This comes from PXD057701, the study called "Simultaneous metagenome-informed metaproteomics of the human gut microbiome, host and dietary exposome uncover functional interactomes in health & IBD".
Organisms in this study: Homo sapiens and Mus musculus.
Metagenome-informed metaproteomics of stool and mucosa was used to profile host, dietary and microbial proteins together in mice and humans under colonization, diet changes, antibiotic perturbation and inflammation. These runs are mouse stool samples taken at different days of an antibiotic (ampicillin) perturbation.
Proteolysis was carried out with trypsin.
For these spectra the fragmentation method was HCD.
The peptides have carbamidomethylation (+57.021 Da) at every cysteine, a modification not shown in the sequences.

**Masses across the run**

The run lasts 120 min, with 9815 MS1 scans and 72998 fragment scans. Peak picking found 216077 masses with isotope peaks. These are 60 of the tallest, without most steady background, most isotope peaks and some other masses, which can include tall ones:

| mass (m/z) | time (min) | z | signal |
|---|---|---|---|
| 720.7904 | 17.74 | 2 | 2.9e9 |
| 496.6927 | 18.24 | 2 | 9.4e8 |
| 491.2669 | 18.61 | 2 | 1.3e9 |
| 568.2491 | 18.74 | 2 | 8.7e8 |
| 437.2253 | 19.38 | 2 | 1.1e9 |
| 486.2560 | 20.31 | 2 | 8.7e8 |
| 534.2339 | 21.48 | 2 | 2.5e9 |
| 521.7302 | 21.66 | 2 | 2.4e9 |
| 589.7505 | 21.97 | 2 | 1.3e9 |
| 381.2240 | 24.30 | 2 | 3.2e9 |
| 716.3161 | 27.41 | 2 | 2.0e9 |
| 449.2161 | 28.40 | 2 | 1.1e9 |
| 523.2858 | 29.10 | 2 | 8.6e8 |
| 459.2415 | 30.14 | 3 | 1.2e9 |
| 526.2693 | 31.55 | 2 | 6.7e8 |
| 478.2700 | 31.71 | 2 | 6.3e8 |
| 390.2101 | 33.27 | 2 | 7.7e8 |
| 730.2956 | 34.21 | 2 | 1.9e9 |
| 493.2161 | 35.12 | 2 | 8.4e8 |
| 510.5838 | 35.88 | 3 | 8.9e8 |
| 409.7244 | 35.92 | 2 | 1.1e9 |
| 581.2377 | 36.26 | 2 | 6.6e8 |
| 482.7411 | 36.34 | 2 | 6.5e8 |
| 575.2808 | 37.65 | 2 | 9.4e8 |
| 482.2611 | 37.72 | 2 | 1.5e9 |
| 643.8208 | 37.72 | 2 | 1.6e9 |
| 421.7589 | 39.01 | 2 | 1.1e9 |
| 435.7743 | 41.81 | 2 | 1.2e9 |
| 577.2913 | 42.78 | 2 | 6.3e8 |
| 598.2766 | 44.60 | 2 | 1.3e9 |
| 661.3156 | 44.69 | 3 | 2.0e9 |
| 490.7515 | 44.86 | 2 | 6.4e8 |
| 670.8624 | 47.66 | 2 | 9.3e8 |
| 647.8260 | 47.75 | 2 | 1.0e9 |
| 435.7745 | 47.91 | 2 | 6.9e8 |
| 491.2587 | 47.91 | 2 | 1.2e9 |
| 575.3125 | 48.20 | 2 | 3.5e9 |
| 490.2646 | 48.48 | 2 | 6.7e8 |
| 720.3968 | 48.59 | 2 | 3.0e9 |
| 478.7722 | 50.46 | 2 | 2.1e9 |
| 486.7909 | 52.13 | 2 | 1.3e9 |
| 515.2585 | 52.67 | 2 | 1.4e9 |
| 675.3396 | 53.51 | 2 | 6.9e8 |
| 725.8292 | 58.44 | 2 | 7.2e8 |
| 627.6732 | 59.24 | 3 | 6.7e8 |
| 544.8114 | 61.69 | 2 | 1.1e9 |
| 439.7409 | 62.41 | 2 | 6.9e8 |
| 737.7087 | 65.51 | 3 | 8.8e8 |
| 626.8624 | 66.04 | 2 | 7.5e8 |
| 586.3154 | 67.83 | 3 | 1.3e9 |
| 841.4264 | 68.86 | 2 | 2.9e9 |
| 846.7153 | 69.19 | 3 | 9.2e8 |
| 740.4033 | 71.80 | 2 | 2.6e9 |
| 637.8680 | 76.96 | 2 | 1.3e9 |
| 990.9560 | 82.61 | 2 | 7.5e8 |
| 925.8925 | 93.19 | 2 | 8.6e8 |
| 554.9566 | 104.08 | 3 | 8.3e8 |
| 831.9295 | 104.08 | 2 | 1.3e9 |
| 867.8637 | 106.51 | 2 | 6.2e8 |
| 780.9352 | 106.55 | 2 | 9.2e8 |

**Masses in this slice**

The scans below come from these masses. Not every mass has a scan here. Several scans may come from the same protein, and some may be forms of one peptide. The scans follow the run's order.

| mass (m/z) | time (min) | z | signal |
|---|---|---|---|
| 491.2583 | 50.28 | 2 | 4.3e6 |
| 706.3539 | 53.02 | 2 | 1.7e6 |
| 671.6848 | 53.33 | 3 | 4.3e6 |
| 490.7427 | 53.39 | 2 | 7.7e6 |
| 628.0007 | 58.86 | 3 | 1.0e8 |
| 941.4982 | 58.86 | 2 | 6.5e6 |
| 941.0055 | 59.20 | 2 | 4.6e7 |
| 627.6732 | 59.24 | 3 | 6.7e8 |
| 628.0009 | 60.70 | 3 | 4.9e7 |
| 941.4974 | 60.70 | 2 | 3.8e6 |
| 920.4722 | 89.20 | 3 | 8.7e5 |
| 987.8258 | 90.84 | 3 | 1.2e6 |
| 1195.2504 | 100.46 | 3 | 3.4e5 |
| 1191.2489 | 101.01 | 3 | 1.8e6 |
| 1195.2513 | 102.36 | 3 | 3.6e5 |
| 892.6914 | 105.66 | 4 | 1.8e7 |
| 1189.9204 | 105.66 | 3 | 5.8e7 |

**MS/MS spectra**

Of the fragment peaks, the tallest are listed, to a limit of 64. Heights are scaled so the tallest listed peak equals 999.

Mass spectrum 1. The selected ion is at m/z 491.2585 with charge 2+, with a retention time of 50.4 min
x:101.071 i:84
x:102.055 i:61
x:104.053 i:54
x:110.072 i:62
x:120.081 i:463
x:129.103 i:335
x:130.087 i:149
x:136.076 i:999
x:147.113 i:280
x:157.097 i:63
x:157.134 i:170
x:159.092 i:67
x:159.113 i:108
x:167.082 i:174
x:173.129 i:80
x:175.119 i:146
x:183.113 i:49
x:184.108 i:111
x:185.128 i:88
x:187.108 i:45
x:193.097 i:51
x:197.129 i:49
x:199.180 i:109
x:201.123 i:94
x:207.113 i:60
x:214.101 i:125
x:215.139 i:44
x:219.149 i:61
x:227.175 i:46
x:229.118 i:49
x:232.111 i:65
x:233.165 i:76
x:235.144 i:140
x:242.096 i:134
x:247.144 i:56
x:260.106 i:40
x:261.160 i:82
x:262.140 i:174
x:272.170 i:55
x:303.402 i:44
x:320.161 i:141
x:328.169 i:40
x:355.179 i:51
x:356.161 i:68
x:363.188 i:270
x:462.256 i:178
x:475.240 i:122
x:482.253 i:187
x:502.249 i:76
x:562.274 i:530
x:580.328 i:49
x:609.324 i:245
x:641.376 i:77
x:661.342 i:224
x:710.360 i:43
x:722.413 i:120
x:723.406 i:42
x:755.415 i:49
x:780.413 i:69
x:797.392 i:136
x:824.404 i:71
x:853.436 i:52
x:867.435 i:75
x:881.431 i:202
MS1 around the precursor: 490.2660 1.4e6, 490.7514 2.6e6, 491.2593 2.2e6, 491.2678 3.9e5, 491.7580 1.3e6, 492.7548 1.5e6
Interpretation: QMIFVTDK, 0.99
Marked peaks:
m/z 147.113: y1
m/z 262.140: y2
m/z 363.188: y3
m/z 462.256: y4
m/z 609.324: y5
m/z 722.413: y6
m/z 260.106: b2
m/z 129.103: y1-H2O
m/z 130.087: y1-NH3
m/z 242.096: b2-H2O
m/z 355.179: b3-H2O
m/z 356.161: b3-NH3
m/z 502.249: b4-H2O
m/z 101.071: a1
m/z 232.111: a2
m/z 482.253: p-H2O^2
m/z 104.053: immonium M
m/z 120.081: immonium F
Likely co-fragmented peptide: VGYVSGWGR (2+, m/z 490.75): b2 157.097, y1 175.119, b3 320.161, y4 475.240, y5 562.274, y6 661.342, y7 824.404, y8 881.431

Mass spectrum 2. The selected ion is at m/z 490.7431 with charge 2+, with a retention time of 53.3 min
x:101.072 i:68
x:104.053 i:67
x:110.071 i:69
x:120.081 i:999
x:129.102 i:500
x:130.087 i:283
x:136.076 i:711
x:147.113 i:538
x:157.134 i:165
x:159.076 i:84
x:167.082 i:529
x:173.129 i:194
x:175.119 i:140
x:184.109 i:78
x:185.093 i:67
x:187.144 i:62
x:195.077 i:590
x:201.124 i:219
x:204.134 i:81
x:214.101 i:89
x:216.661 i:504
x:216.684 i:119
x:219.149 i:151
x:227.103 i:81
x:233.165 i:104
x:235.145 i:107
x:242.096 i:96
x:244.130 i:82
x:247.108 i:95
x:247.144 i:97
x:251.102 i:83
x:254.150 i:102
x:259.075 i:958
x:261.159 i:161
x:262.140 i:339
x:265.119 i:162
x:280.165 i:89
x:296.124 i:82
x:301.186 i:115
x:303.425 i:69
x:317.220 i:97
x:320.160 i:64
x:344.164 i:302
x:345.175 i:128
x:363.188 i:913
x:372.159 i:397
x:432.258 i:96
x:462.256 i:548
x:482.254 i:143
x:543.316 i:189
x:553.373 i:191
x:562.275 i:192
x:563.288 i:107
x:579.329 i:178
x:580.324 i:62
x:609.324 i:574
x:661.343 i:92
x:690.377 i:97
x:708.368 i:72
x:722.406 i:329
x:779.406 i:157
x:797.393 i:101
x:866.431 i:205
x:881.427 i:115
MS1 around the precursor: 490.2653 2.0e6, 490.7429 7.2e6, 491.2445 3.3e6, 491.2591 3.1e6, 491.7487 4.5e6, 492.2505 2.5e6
Compared with scan 1, the neutral mass is about 1.03 Da lighter. Recurring here: that scan's y1, y2, y3, y4, y5 and y6. Moved by the same mass: that scan's b2 to 259.075.
Interpretation: [Gln->pyro-Glu]-QM[Oxidation]IFVTDK, 0.99
Marked peaks:
m/z 147.113: y1
m/z 262.140: y2
m/z 363.188: y3
m/z 462.256: y4
m/z 609.324: y5
m/z 722.406: y6
m/z 259.075: b2
m/z 372.159: b3
m/z 129.102: y1-H2O
m/z 130.087: y1-NH3
m/z 244.130: y2-H2O
m/z 345.175: y3-H2O
m/z 195.077: b2-CH4SO
m/z 344.164: a3
m/z 173.129: VT-CO internal
m/z 201.124: VT internal
m/z 219.149: FV-CO internal
m/z 233.165: IF-CO internal
m/z 247.144: FV internal
m/z 261.159: IF internal
m/z 101.072: immonium Q
m/z 104.053: immonium M
m/z 120.081: immonium F

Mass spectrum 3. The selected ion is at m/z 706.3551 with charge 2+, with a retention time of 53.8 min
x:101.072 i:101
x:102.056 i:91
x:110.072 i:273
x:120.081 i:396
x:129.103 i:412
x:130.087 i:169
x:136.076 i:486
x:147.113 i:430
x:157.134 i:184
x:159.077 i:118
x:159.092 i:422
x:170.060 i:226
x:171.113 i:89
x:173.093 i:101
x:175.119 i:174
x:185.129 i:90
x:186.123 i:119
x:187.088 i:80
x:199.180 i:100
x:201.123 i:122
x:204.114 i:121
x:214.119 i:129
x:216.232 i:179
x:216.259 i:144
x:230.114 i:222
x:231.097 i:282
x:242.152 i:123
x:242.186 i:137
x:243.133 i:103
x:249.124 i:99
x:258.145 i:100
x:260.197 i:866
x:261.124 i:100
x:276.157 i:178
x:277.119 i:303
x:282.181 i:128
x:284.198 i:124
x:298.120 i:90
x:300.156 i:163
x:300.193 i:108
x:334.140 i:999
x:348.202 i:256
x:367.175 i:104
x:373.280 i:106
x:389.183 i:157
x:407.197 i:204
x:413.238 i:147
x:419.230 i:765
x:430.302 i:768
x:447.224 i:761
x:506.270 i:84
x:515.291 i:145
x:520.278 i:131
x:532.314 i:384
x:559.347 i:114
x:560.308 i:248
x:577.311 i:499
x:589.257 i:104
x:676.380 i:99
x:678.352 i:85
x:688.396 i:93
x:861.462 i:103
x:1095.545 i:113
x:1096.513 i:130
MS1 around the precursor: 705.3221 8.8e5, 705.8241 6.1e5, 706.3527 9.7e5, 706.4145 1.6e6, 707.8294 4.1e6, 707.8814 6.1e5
Interpretation: ASGTSFNAVPLHPN, 0.80
Marked peaks:
m/z 230.114: y2
m/z 367.175: y3
m/z 577.311: y5
m/z 676.380: y6
m/z 861.462: y8
m/z 159.077: b2
m/z 110.072: immonium H
m/z 120.081: immonium F

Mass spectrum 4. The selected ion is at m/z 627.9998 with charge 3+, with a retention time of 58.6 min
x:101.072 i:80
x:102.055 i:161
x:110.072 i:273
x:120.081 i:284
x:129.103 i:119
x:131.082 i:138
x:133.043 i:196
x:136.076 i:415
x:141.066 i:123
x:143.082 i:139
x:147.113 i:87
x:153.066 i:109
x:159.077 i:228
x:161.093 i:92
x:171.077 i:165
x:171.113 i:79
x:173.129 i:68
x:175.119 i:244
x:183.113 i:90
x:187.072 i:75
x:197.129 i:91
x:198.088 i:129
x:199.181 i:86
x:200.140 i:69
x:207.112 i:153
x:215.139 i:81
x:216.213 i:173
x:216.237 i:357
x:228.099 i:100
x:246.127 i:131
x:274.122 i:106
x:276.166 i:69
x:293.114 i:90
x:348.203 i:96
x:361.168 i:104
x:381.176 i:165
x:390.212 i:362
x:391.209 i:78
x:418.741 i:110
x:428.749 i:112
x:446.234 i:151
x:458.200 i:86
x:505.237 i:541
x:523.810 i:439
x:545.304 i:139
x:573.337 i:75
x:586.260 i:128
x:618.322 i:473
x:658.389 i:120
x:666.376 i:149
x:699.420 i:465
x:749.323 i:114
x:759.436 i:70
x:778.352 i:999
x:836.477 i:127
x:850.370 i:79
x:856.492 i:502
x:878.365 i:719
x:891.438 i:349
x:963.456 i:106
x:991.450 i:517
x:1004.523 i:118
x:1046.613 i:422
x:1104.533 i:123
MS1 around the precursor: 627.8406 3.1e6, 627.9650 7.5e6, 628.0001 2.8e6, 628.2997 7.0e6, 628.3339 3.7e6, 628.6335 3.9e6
Interpretation: ASGTSFN[Deamidated]AVPLHPNTVLR, 0.85
Marked peaks:
m/z 175.119: y1
m/z 699.420: y6
m/z 836.477: y7
m/z 418.741: y7^2
m/z 1046.613: y9
m/z 523.810: y9^2
m/z 666.376: y12^2
m/z 159.077: b2
m/z 141.066: b2-H2O
m/z 198.088: b3-H2O
m/z 131.082: a2
m/z 348.203: PLH internal
m/z 110.072: immonium H
m/z 120.081: immonium F

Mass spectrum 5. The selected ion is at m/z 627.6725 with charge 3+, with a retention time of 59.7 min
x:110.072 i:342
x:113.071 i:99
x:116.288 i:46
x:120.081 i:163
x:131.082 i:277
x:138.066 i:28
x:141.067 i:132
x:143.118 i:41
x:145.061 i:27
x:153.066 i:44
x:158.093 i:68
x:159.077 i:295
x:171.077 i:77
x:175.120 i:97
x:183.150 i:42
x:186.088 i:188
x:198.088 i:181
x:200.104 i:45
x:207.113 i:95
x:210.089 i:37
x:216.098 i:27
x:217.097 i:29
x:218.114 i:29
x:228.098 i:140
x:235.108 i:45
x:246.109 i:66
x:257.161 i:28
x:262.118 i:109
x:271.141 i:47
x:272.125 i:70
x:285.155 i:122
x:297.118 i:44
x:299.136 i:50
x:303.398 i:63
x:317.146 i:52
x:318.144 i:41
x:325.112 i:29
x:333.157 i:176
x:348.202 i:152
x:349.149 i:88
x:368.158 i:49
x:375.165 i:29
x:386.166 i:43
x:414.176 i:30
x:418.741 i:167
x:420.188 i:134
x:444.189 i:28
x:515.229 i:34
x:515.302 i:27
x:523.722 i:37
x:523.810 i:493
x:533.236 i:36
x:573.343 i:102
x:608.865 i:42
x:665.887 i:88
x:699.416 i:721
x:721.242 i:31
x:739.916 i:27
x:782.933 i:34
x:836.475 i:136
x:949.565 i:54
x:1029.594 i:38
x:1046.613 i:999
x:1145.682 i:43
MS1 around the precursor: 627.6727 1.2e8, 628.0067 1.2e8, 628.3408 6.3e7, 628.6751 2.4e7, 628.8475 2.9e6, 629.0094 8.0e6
Against scan 4, this peptide measures about 0.98 Da lighter. The peaks in common include that scan's b2, y1, y6, y7, y7^2, y9 and y9^2. Moved by the same mass, divided by the ion's charge: that scan's y12^2 to 665.887.
Interpretation: ASGTSFNAVPLHPNTVLR, 0.99
Marked peaks:
m/z 175.120: y1
m/z 699.416: y6
m/z 836.475: y7
m/z 418.741: y7^2
m/z 949.565: y8
m/z 1046.613: y9
m/z 523.810: y9^2
m/z 1145.682: y10
m/z 573.343: y10^2
m/z 608.865: y11^2
m/z 665.887: y12^2
m/z 782.933: y14^2
m/z 159.077: b2
m/z 216.098: b3
m/z 317.146: b4
m/z 158.093: y1-NH3
m/z 1029.594: y9-NH3
m/z 141.067: b2-H2O
m/z 198.088: b3-H2O
m/z 299.136: b4-H2O
m/z 386.166: b5-H2O
m/z 533.236: b6-H2O
m/z 131.082: a2
m/z 145.061: SG internal
m/z 186.088: NA internal
m/z 207.113: SF-CO internal
m/z 217.097: SF-H2O internal
m/z 228.098: SGT-H2O internal
m/z 235.108: SF internal
m/z 246.109: SGT internal
m/z 262.118: FN internal
m/z 285.155: NAV internal
m/z 333.157: FNA internal
m/z 348.202: PLH internal
m/z 349.149: SFN internal
m/z 420.188: SFNA internal
m/z 110.072: immonium H
m/z 120.081: immonium F

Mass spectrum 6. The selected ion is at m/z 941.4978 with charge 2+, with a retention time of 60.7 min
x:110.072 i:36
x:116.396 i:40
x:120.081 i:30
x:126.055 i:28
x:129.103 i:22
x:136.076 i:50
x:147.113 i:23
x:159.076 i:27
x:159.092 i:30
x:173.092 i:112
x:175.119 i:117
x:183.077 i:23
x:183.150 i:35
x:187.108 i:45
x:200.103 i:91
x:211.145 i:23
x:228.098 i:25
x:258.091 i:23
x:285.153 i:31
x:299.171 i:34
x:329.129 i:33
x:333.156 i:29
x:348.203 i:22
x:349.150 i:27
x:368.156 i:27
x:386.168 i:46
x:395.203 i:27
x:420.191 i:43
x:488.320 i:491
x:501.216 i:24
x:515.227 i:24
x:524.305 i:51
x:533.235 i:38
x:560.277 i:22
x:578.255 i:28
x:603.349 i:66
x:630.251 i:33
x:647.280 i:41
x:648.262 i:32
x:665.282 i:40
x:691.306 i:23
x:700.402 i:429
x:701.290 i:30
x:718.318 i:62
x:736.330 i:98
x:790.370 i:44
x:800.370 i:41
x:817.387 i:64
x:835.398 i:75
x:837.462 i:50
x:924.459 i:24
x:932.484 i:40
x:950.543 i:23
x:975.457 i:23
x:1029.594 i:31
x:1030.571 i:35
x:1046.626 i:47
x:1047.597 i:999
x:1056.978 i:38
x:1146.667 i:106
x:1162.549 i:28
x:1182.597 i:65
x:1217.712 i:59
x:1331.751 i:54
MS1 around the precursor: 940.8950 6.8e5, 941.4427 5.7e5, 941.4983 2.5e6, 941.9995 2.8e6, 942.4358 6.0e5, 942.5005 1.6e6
Compared with scan 5, this peptide measures about 0.99 Da heavier. Shared peaks include scan 5's b2 and y1. Moved by the same mass, divided by the ion's charge: scan 5's y6 to 700.402, y7 to 837.462, y8 to 950.543, y9 to 1047.597, y9^2 to 524.305.
Interpretation: ASGTSFNAVPLHPN[Deamidated]TVLR, 0.98
Marked peaks:
m/z 175.119: y1
m/z 488.320: y4
m/z 603.349: y5
m/z 700.402: y6
m/z 837.462: y7
m/z 950.543: y8
m/z 1047.597: y9
m/z 524.305: y9^2
m/z 1146.667: y10
m/z 1217.712: y11
m/z 1331.751: y12
m/z 159.076: b2
m/z 736.330: b8
m/z 835.398: b9
m/z 1182.597: b12
m/z 1029.594: y9-H2O
m/z 1030.571: y9-NH3
m/z 386.168: b5-H2O
m/z 533.235: b6-H2O
m/z 647.280: b7-H2O
m/z 648.262: b7-NH3
m/z 718.318: b8-H2O
m/z 817.387: b9-H2O
m/z 932.484: p-H2O^2
m/z 183.150: PL-CO internal
m/z 211.145: PL internal
m/z 333.156: FNA internal
m/z 348.203: PLH internal
m/z 349.150: SFN internal
m/z 420.191: SFNA internal
m/z 110.072: immonium H
m/z 120.081: immonium F

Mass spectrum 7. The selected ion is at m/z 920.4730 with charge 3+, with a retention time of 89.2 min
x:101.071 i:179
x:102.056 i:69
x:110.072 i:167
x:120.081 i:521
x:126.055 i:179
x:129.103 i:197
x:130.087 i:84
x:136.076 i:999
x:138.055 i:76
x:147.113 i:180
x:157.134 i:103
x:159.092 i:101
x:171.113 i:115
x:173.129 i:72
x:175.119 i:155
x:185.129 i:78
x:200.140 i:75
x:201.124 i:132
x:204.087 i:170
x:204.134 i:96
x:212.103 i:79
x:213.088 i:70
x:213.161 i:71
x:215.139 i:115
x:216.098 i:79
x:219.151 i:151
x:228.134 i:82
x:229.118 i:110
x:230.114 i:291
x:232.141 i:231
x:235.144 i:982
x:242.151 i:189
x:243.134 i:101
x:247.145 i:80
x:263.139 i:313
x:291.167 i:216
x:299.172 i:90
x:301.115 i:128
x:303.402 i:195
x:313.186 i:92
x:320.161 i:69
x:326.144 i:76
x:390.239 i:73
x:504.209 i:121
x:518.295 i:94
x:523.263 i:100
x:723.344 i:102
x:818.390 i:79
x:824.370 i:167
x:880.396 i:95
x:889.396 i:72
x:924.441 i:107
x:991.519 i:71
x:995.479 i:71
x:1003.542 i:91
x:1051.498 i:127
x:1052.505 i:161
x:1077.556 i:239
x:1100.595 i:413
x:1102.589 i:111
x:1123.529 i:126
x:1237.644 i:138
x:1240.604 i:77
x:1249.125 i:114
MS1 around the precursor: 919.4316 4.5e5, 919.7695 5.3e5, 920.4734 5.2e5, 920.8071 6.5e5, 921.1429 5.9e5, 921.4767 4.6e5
Interpretation: YVGGTQGDLEEIFLHPGESVIQVSGK, 0.90
Marked peaks:
m/z 147.113: y1
m/z 204.134: y2
m/z 291.167: y3
m/z 390.239: y4
m/z 518.295: y5
m/z 1003.542: y10
m/z 1100.595: y11
m/z 1237.644: y12
m/z 991.519: y18^2
m/z 1077.556: y20^2
m/z 1249.125: y24^2
m/z 263.139: b2
m/z 320.161: b3
m/z 129.103: y1-H2O
m/z 130.087: y1-NH3
m/z 1240.604: y24-NH3^2
m/z 235.144: a2
m/z 200.140: QV-CO internal
m/z 201.124: DL-CO internal
m/z 212.103: TQ-H2O internal
m/z 213.161: VI internal
m/z 215.139: LE-CO internal
m/z 216.098: GGT internal
m/z 228.134: QV internal
m/z 229.118: DL internal
m/z 230.114: TQ internal
m/z 242.151: IQ internal
m/z 243.134: LE internal
m/z 301.115: QGD internal
m/z 101.071: immonium Q
m/z 102.056: immonium E
m/z 110.072: immonium H
m/z 120.081: immonium F
m/z 136.076: immonium Y

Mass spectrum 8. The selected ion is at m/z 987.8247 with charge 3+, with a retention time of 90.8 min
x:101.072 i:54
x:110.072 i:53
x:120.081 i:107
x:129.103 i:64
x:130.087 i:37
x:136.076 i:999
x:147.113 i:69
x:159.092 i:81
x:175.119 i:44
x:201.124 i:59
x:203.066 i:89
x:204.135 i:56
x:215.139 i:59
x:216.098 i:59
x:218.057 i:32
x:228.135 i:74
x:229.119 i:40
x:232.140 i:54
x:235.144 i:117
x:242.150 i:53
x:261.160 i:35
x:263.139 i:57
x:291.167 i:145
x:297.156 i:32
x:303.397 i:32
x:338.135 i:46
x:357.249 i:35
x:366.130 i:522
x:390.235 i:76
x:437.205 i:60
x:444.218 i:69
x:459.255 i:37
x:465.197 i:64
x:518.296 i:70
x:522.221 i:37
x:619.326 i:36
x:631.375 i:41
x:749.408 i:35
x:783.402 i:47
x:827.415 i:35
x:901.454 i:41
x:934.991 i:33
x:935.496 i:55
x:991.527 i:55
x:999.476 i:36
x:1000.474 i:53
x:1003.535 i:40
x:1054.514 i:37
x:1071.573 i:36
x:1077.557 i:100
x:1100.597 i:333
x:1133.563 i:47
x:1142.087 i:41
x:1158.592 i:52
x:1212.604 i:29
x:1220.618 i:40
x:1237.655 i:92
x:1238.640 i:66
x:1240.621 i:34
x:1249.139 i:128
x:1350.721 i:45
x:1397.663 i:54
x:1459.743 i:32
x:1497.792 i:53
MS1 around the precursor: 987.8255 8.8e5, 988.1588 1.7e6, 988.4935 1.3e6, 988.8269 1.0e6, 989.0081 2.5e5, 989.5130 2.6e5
Relative to scan 7, this peptide measures about 202.06 Da heavier. The peaks in common include that scan's y4, y5, y10, y11, y12, y18^2, y20^2 and y24^2. Moved by the same mass: that scan's b2 to 465.197 (b4 here), b3 to 522.221 (b5 here).
Interpretation: SDYVGGTQGDLEEIFLHPGESVIQVSGK, 0.99
Marked peaks:
m/z 147.113: y1
m/z 204.135: y2
m/z 291.167: y3
m/z 390.235: y4
m/z 518.296: y5
m/z 631.375: y6
m/z 1003.535: y10
m/z 1100.597: y11
m/z 1237.655: y12
m/z 619.326: y12^2
m/z 1350.721: y13
m/z 1497.792: y14
m/z 749.408: y14^2
m/z 934.991: y17^2
m/z 991.527: y18^2
m/z 1077.557: y20^2
m/z 1220.618: y23^2
m/z 1249.139: y24^2
m/z 203.066: b2
m/z 366.130: b3
m/z 465.197: b4
m/z 522.221: b5
m/z 129.103: y1-H2O
m/z 130.087: y1-NH3
m/z 1240.621: y24-NH3^2
m/z 999.476: b19-H2O^2
m/z 338.135: a3
m/z 437.205: a4
m/z 201.124: DL-CO internal
m/z 216.098: GGT internal
m/z 228.135: QV internal
m/z 229.119: DL internal
m/z 235.144: YV-CO internal
m/z 242.150: IQ internal
m/z 261.160: IF internal
m/z 263.139: YV internal
m/z 101.072: immonium Q
m/z 110.072: immonium H
m/z 120.081: immonium F
m/z 136.076: immonium Y
m/z 935.496: y17^2 isotope

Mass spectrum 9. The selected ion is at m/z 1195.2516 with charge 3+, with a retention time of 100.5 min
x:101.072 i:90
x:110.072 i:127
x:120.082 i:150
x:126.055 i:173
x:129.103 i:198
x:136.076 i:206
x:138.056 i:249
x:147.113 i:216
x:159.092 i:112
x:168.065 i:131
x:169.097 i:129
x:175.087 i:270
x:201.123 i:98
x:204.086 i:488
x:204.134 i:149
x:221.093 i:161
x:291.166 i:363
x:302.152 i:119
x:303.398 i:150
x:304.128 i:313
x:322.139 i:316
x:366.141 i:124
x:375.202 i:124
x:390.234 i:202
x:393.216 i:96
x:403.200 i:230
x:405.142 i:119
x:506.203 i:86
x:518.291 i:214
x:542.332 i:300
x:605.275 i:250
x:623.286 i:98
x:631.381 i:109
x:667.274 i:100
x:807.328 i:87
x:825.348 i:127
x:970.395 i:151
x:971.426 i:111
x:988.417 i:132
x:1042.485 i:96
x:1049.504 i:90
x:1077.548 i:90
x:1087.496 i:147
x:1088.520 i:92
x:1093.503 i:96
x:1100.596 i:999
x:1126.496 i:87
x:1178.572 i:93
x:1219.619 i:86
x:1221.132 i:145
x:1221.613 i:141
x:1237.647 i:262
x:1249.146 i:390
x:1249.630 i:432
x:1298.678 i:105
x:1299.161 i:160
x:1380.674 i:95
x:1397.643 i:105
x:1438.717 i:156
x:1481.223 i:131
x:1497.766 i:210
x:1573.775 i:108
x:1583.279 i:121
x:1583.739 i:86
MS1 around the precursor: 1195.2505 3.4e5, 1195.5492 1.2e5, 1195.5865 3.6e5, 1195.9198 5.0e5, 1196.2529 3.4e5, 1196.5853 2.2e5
Interpretation: YGTVW[Oxidation]SDYVGGTQGDLEEIFLHPGESVIQVSGK, 0.40
Marked peaks:
m/z 147.113: y1
m/z 204.134: y2
m/z 291.166: y3
m/z 390.234: y4
m/z 518.291: y5
m/z 631.381: y6
m/z 1100.596: y11
m/z 1237.647: y12
m/z 1077.548: y20^2
m/z 1249.146: y24^2
m/z 1298.678: y25^2
m/z 1481.223: y28^2
m/z 221.093: b2
m/z 322.139: b3
m/z 623.286: b5
m/z 825.348: b7
m/z 988.417: b8
m/z 129.103: y1-H2O
m/z 1573.775: y29-NH3^2
m/z 304.128: b3-H2O
m/z 403.200: b4-H2O
m/z 605.275: b5-H2O
m/z 807.328: b7-H2O
m/z 970.395: b8-H2O
m/z 1126.496: b10-H2O
m/z 201.123: TV internal
m/z 302.152: VW[Oxidation] internal
m/z 405.142: W[Oxidation]SD internal
m/z 101.072: immonium Q
m/z 110.072: immonium H
m/z 120.082: immonium F
m/z 136.076: immonium Y
m/z 159.092: immonium W

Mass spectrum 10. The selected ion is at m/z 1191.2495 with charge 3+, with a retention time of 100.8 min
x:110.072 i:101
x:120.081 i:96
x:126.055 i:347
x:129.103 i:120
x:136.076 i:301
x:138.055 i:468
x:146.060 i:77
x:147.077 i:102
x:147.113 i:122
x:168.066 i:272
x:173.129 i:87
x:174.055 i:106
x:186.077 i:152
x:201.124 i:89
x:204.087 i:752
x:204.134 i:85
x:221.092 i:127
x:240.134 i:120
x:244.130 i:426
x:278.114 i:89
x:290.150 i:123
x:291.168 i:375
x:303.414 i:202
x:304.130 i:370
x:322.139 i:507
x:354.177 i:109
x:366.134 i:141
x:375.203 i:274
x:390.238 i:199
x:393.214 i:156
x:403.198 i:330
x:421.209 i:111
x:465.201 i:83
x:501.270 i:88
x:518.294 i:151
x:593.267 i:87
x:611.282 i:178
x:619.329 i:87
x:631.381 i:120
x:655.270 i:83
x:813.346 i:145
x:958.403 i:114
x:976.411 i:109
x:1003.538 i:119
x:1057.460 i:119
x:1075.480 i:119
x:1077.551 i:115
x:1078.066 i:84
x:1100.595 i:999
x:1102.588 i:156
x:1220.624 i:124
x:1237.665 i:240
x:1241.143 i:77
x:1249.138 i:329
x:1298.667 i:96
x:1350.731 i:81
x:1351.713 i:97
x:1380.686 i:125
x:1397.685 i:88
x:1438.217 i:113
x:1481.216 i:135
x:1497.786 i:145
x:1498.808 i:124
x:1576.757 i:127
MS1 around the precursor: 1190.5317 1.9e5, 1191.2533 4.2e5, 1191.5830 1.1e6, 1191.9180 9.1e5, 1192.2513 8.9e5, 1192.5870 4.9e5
Relative to scan 8, the neutral mass is about 610.27 Da heavier. Recurring here: that scan's y11, y12, y12^2, y13, y14, y20^2, y23^2 and y24^2. Shifted by that mass: that scan's b2 to 813.346 (b7 here), b3 to 976.411 (b8 here), b4 to 1075.480 (b9 here).
Interpretation: YGTVW[Trp->Kynurenin]SDYVGGTQGDLEEIFLHPGESVIQVSGK, 0.90
Marked peaks:
m/z 147.113: y1
m/z 204.134: y2
m/z 291.168: y3
m/z 390.238: y4
m/z 518.294: y5
m/z 631.381: y6
m/z 1003.538: y10
m/z 1100.595: y11
m/z 1237.665: y12
m/z 619.329: y12^2
m/z 1350.731: y13
m/z 1497.786: y14
m/z 1077.551: y20^2
m/z 1220.624: y23^2
m/z 1249.138: y24^2
m/z 1298.667: y25^2
m/z 1481.216: y28^2
m/z 221.092: b2
m/z 322.139: b3
m/z 421.209: b4
m/z 611.282: b5
m/z 813.346: b7
m/z 976.411: b8
m/z 1075.480: b9
m/z 129.103: y1-H2O
m/z 501.270: y5-NH3
m/z 304.130: b3-H2O
m/z 403.198: b4-H2O
m/z 593.267: b5-H2O
m/z 958.403: b8-H2O
m/z 1057.460: b9-H2O
m/z 393.214: a4
m/z 173.129: TV-CO internal
m/z 201.124: TV internal
m/z 244.130: VSG internal
m/z 278.114: W[Trp->Kynurenin]S internal
m/z 290.150: VW[Trp->Kynurenin] internal
m/z 465.201: SDYV internal
m/z 110.072: immonium H
m/z 120.081: immonium F
m/z 136.076: immonium Y

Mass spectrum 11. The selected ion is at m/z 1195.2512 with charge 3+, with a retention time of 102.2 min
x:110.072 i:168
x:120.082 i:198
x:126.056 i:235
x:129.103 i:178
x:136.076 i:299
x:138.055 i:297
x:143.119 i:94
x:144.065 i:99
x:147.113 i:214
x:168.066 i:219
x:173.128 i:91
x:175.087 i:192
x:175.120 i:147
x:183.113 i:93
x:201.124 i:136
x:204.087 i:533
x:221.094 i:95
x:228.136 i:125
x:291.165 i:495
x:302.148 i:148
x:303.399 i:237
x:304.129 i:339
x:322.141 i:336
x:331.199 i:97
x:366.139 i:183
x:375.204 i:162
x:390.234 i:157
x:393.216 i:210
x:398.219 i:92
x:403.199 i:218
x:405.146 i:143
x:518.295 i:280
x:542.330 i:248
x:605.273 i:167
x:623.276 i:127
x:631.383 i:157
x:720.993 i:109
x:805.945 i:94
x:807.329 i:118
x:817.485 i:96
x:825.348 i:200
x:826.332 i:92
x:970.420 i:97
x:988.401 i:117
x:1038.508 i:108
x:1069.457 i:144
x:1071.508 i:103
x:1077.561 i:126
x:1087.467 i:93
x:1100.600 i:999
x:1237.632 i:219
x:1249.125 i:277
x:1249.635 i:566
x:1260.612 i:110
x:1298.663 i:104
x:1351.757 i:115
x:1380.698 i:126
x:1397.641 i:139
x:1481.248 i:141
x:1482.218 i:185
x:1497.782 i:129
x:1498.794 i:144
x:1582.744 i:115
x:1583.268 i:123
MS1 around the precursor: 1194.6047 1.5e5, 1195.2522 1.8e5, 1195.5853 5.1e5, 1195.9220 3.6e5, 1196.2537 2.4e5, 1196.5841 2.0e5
Compared with scan 10, this peptide measures about 12.01 Da heavier. The peaks in common include that scan's y4, y5, y6, y11, y14, y20^2, y24^2 and y25^2. Shifted by that mass: scan 10's b5 to 623.276, b7 to 825.348, b8 to 988.401, b9 to 1087.467.
Interpretation: YGTVW[Oxidation]SDYVGGTQGDLEEIFLHPGESVIQVSGK, 0.75
Marked peaks:
m/z 147.113: y1
m/z 291.165: y3
m/z 390.234: y4
m/z 518.295: y5
m/z 631.383: y6
m/z 817.485: y8
m/z 1100.600: y11
m/z 1237.632: y12
m/z 1497.782: y14
m/z 805.945: y15^2
m/z 1077.561: y20^2
m/z 1249.125: y24^2
m/z 1298.663: y25^2
m/z 1481.248: y28^2
m/z 221.094: b2
m/z 322.141: b3
m/z 623.276: b5
m/z 825.348: b7
m/z 988.401: b8
m/z 1087.467: b9
m/z 129.103: y1-H2O
m/z 304.129: b3-H2O
m/z 403.199: b4-H2O
m/z 605.273: b5-H2O
m/z 807.329: b7-H2O
m/z 1069.457: b9-H2O
m/z 173.128: TV-CO internal
m/z 183.113: TV-H2O internal
m/z 201.124: TV internal
m/z 228.136: QV internal
m/z 302.148: VW[Oxidation] internal
m/z 398.219: FLH internal
m/z 110.072: immonium H
m/z 120.082: immonium F
m/z 136.076: immonium Y
m/z 1249.635: y24^2 isotope
m/z 1498.794: y14 isotope

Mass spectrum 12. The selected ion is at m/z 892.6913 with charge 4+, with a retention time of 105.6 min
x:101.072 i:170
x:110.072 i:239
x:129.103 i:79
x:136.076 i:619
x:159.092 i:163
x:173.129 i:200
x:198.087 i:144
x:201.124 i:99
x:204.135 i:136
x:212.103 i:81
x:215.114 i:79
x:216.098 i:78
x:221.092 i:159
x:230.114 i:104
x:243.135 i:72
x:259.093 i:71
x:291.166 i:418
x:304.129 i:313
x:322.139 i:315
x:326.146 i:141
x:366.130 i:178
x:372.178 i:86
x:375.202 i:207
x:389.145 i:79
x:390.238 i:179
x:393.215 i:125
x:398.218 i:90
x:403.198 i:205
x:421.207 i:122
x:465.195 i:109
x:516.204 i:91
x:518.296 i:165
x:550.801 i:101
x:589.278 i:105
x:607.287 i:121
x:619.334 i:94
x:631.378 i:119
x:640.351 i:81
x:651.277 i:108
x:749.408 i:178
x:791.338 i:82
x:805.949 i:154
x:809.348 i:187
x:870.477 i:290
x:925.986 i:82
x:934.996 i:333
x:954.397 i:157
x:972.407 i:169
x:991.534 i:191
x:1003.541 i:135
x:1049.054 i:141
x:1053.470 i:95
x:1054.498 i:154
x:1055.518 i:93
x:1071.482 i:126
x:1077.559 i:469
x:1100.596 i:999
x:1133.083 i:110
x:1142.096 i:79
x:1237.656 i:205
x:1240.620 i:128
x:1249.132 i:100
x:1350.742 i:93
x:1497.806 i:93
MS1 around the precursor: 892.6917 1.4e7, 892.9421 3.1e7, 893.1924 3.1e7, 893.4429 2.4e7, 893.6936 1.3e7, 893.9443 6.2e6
Compared with scan 10, this peptide measures about 3.99 Da lighter. The peaks in common include that scan's y10, y11, y12, y12^2, y13, y14, y20^2 and y24^2. Moved by the same mass: that scan's b5 to 607.287, b7 to 809.348, b8 to 972.407, b9 to 1071.482.
Interpretation: YGTVWSDYVGGTQGDLEEIFLHPGESVIQVSGK, 0.99
Marked peaks:
m/z 204.135: y2
m/z 291.166: y3
m/z 390.238: y4
m/z 518.296: y5
m/z 631.378: y6
m/z 1003.541: y10
m/z 1100.596: y11
m/z 550.801: y11^2
m/z 1237.656: y12
m/z 619.334: y12^2
m/z 1350.742: y13
m/z 1497.806: y14
m/z 749.408: y14^2
m/z 805.949: y15^2
m/z 870.477: y16^2
m/z 934.996: y17^2
m/z 991.534: y18^2
m/z 1049.054: y19^2
m/z 1077.559: y20^2
m/z 1249.132: y24^2
m/z 221.092: b2
m/z 322.139: b3
m/z 421.207: b4
m/z 607.287: b5
m/z 809.348: b7
m/z 972.407: b8
m/z 1071.482: b9
m/z 129.103: y1-H2O
m/z 925.986: y17-H2O^2
m/z 1133.083: y21-NH3^2
m/z 1240.620: y24-NH3^2
m/z 304.129: b3-H2O
m/z 403.198: b4-H2O
m/z 589.278: b5-H2O
m/z 791.338: b7-H2O
m/z 954.397: b8-H2O
m/z 1053.470: b9-H2O
m/z 393.215: a4
m/z 173.129: TV-CO internal
m/z 198.087: GGT-H2O internal
m/z 201.124: TV internal
m/z 212.103: TQ-H2O internal
m/z 216.098: GGT internal
m/z 230.114: TQ internal
m/z 243.135: LE internal
m/z 259.093: EE internal
m/z 366.130: SDY internal
m/z 372.178: LEE internal
m/z 389.145: WSD internal
m/z 398.218: FLH internal
m/z 101.072: immonium Q
m/z 110.072: immonium H
m/z 136.076: immonium Y
m/z 159.092: immonium W

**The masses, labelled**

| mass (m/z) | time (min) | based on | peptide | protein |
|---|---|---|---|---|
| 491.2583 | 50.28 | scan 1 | QMIFVTDK | Zg16 |
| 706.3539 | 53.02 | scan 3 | ASGTSFNAVPLHPN (uncertain) | Zg16, if the peptide is right |
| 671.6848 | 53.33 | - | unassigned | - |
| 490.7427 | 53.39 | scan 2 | [Gln->pyro-Glu]-QM[Oxidation]IFVTDK | Zg16 |
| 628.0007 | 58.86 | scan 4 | ASGTSFN[Deamidated]AVPLHPNTVLR | Zg16 |
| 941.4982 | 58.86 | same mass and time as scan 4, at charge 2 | ASGTSFN[Deamidated]AVPLHPNTVLR | Zg16 |
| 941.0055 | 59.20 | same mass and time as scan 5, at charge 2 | ASGTSFNAVPLHPNTVLR | Zg16 |
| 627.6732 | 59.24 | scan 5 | ASGTSFNAVPLHPNTVLR | Zg16 |
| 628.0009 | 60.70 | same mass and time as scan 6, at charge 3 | ASGTSFNAVPLHPN[Deamidated]TVLR | Zg16 |
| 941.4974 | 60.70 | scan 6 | ASGTSFNAVPLHPN[Deamidated]TVLR | Zg16 |
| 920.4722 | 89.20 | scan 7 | YVGGTQGDLEEIFLHPGESVIQVSGK | Zg16 |
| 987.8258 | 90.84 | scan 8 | SDYVGGTQGDLEEIFLHPGESVIQVSGK | Zg16 |
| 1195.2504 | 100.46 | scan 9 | YGTVW[Oxidation]SDYVGGTQGDLEEIFLHPGESVIQVSGK (only a guess) | Zg16, if the peptide is right |
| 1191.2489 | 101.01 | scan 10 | YGTVW[Trp->Kynurenin]SDYVGGTQGDLEEIFLHPGESVIQVSGK | Zg16 |
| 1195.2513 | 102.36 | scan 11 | YGTVW[Oxidation]SDYVGGTQGDLEEIFLHPGESVIQVSGK (uncertain) | Zg16, if the peptide is right |
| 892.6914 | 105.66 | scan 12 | YGTVWSDYVGGTQGDLEEIFLHPGESVIQVSGK | Zg16 |
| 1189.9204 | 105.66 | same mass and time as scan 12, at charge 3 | YGTVWSDYVGGTQGDLEEIFLHPGESVIQVSGK | Zg16 |

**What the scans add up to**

- Scans 1, 2, 4, 5, 6, 7, 8, 10 and 12: 5 peptides of Zymogen granule membrane protein 16 (Zg16, Q8K0C5, Mus musculus). These scans cover residues 68-100, 107-114 and 123-140 of its 167 residues. Scans 3, 9 and 11 may belong here too.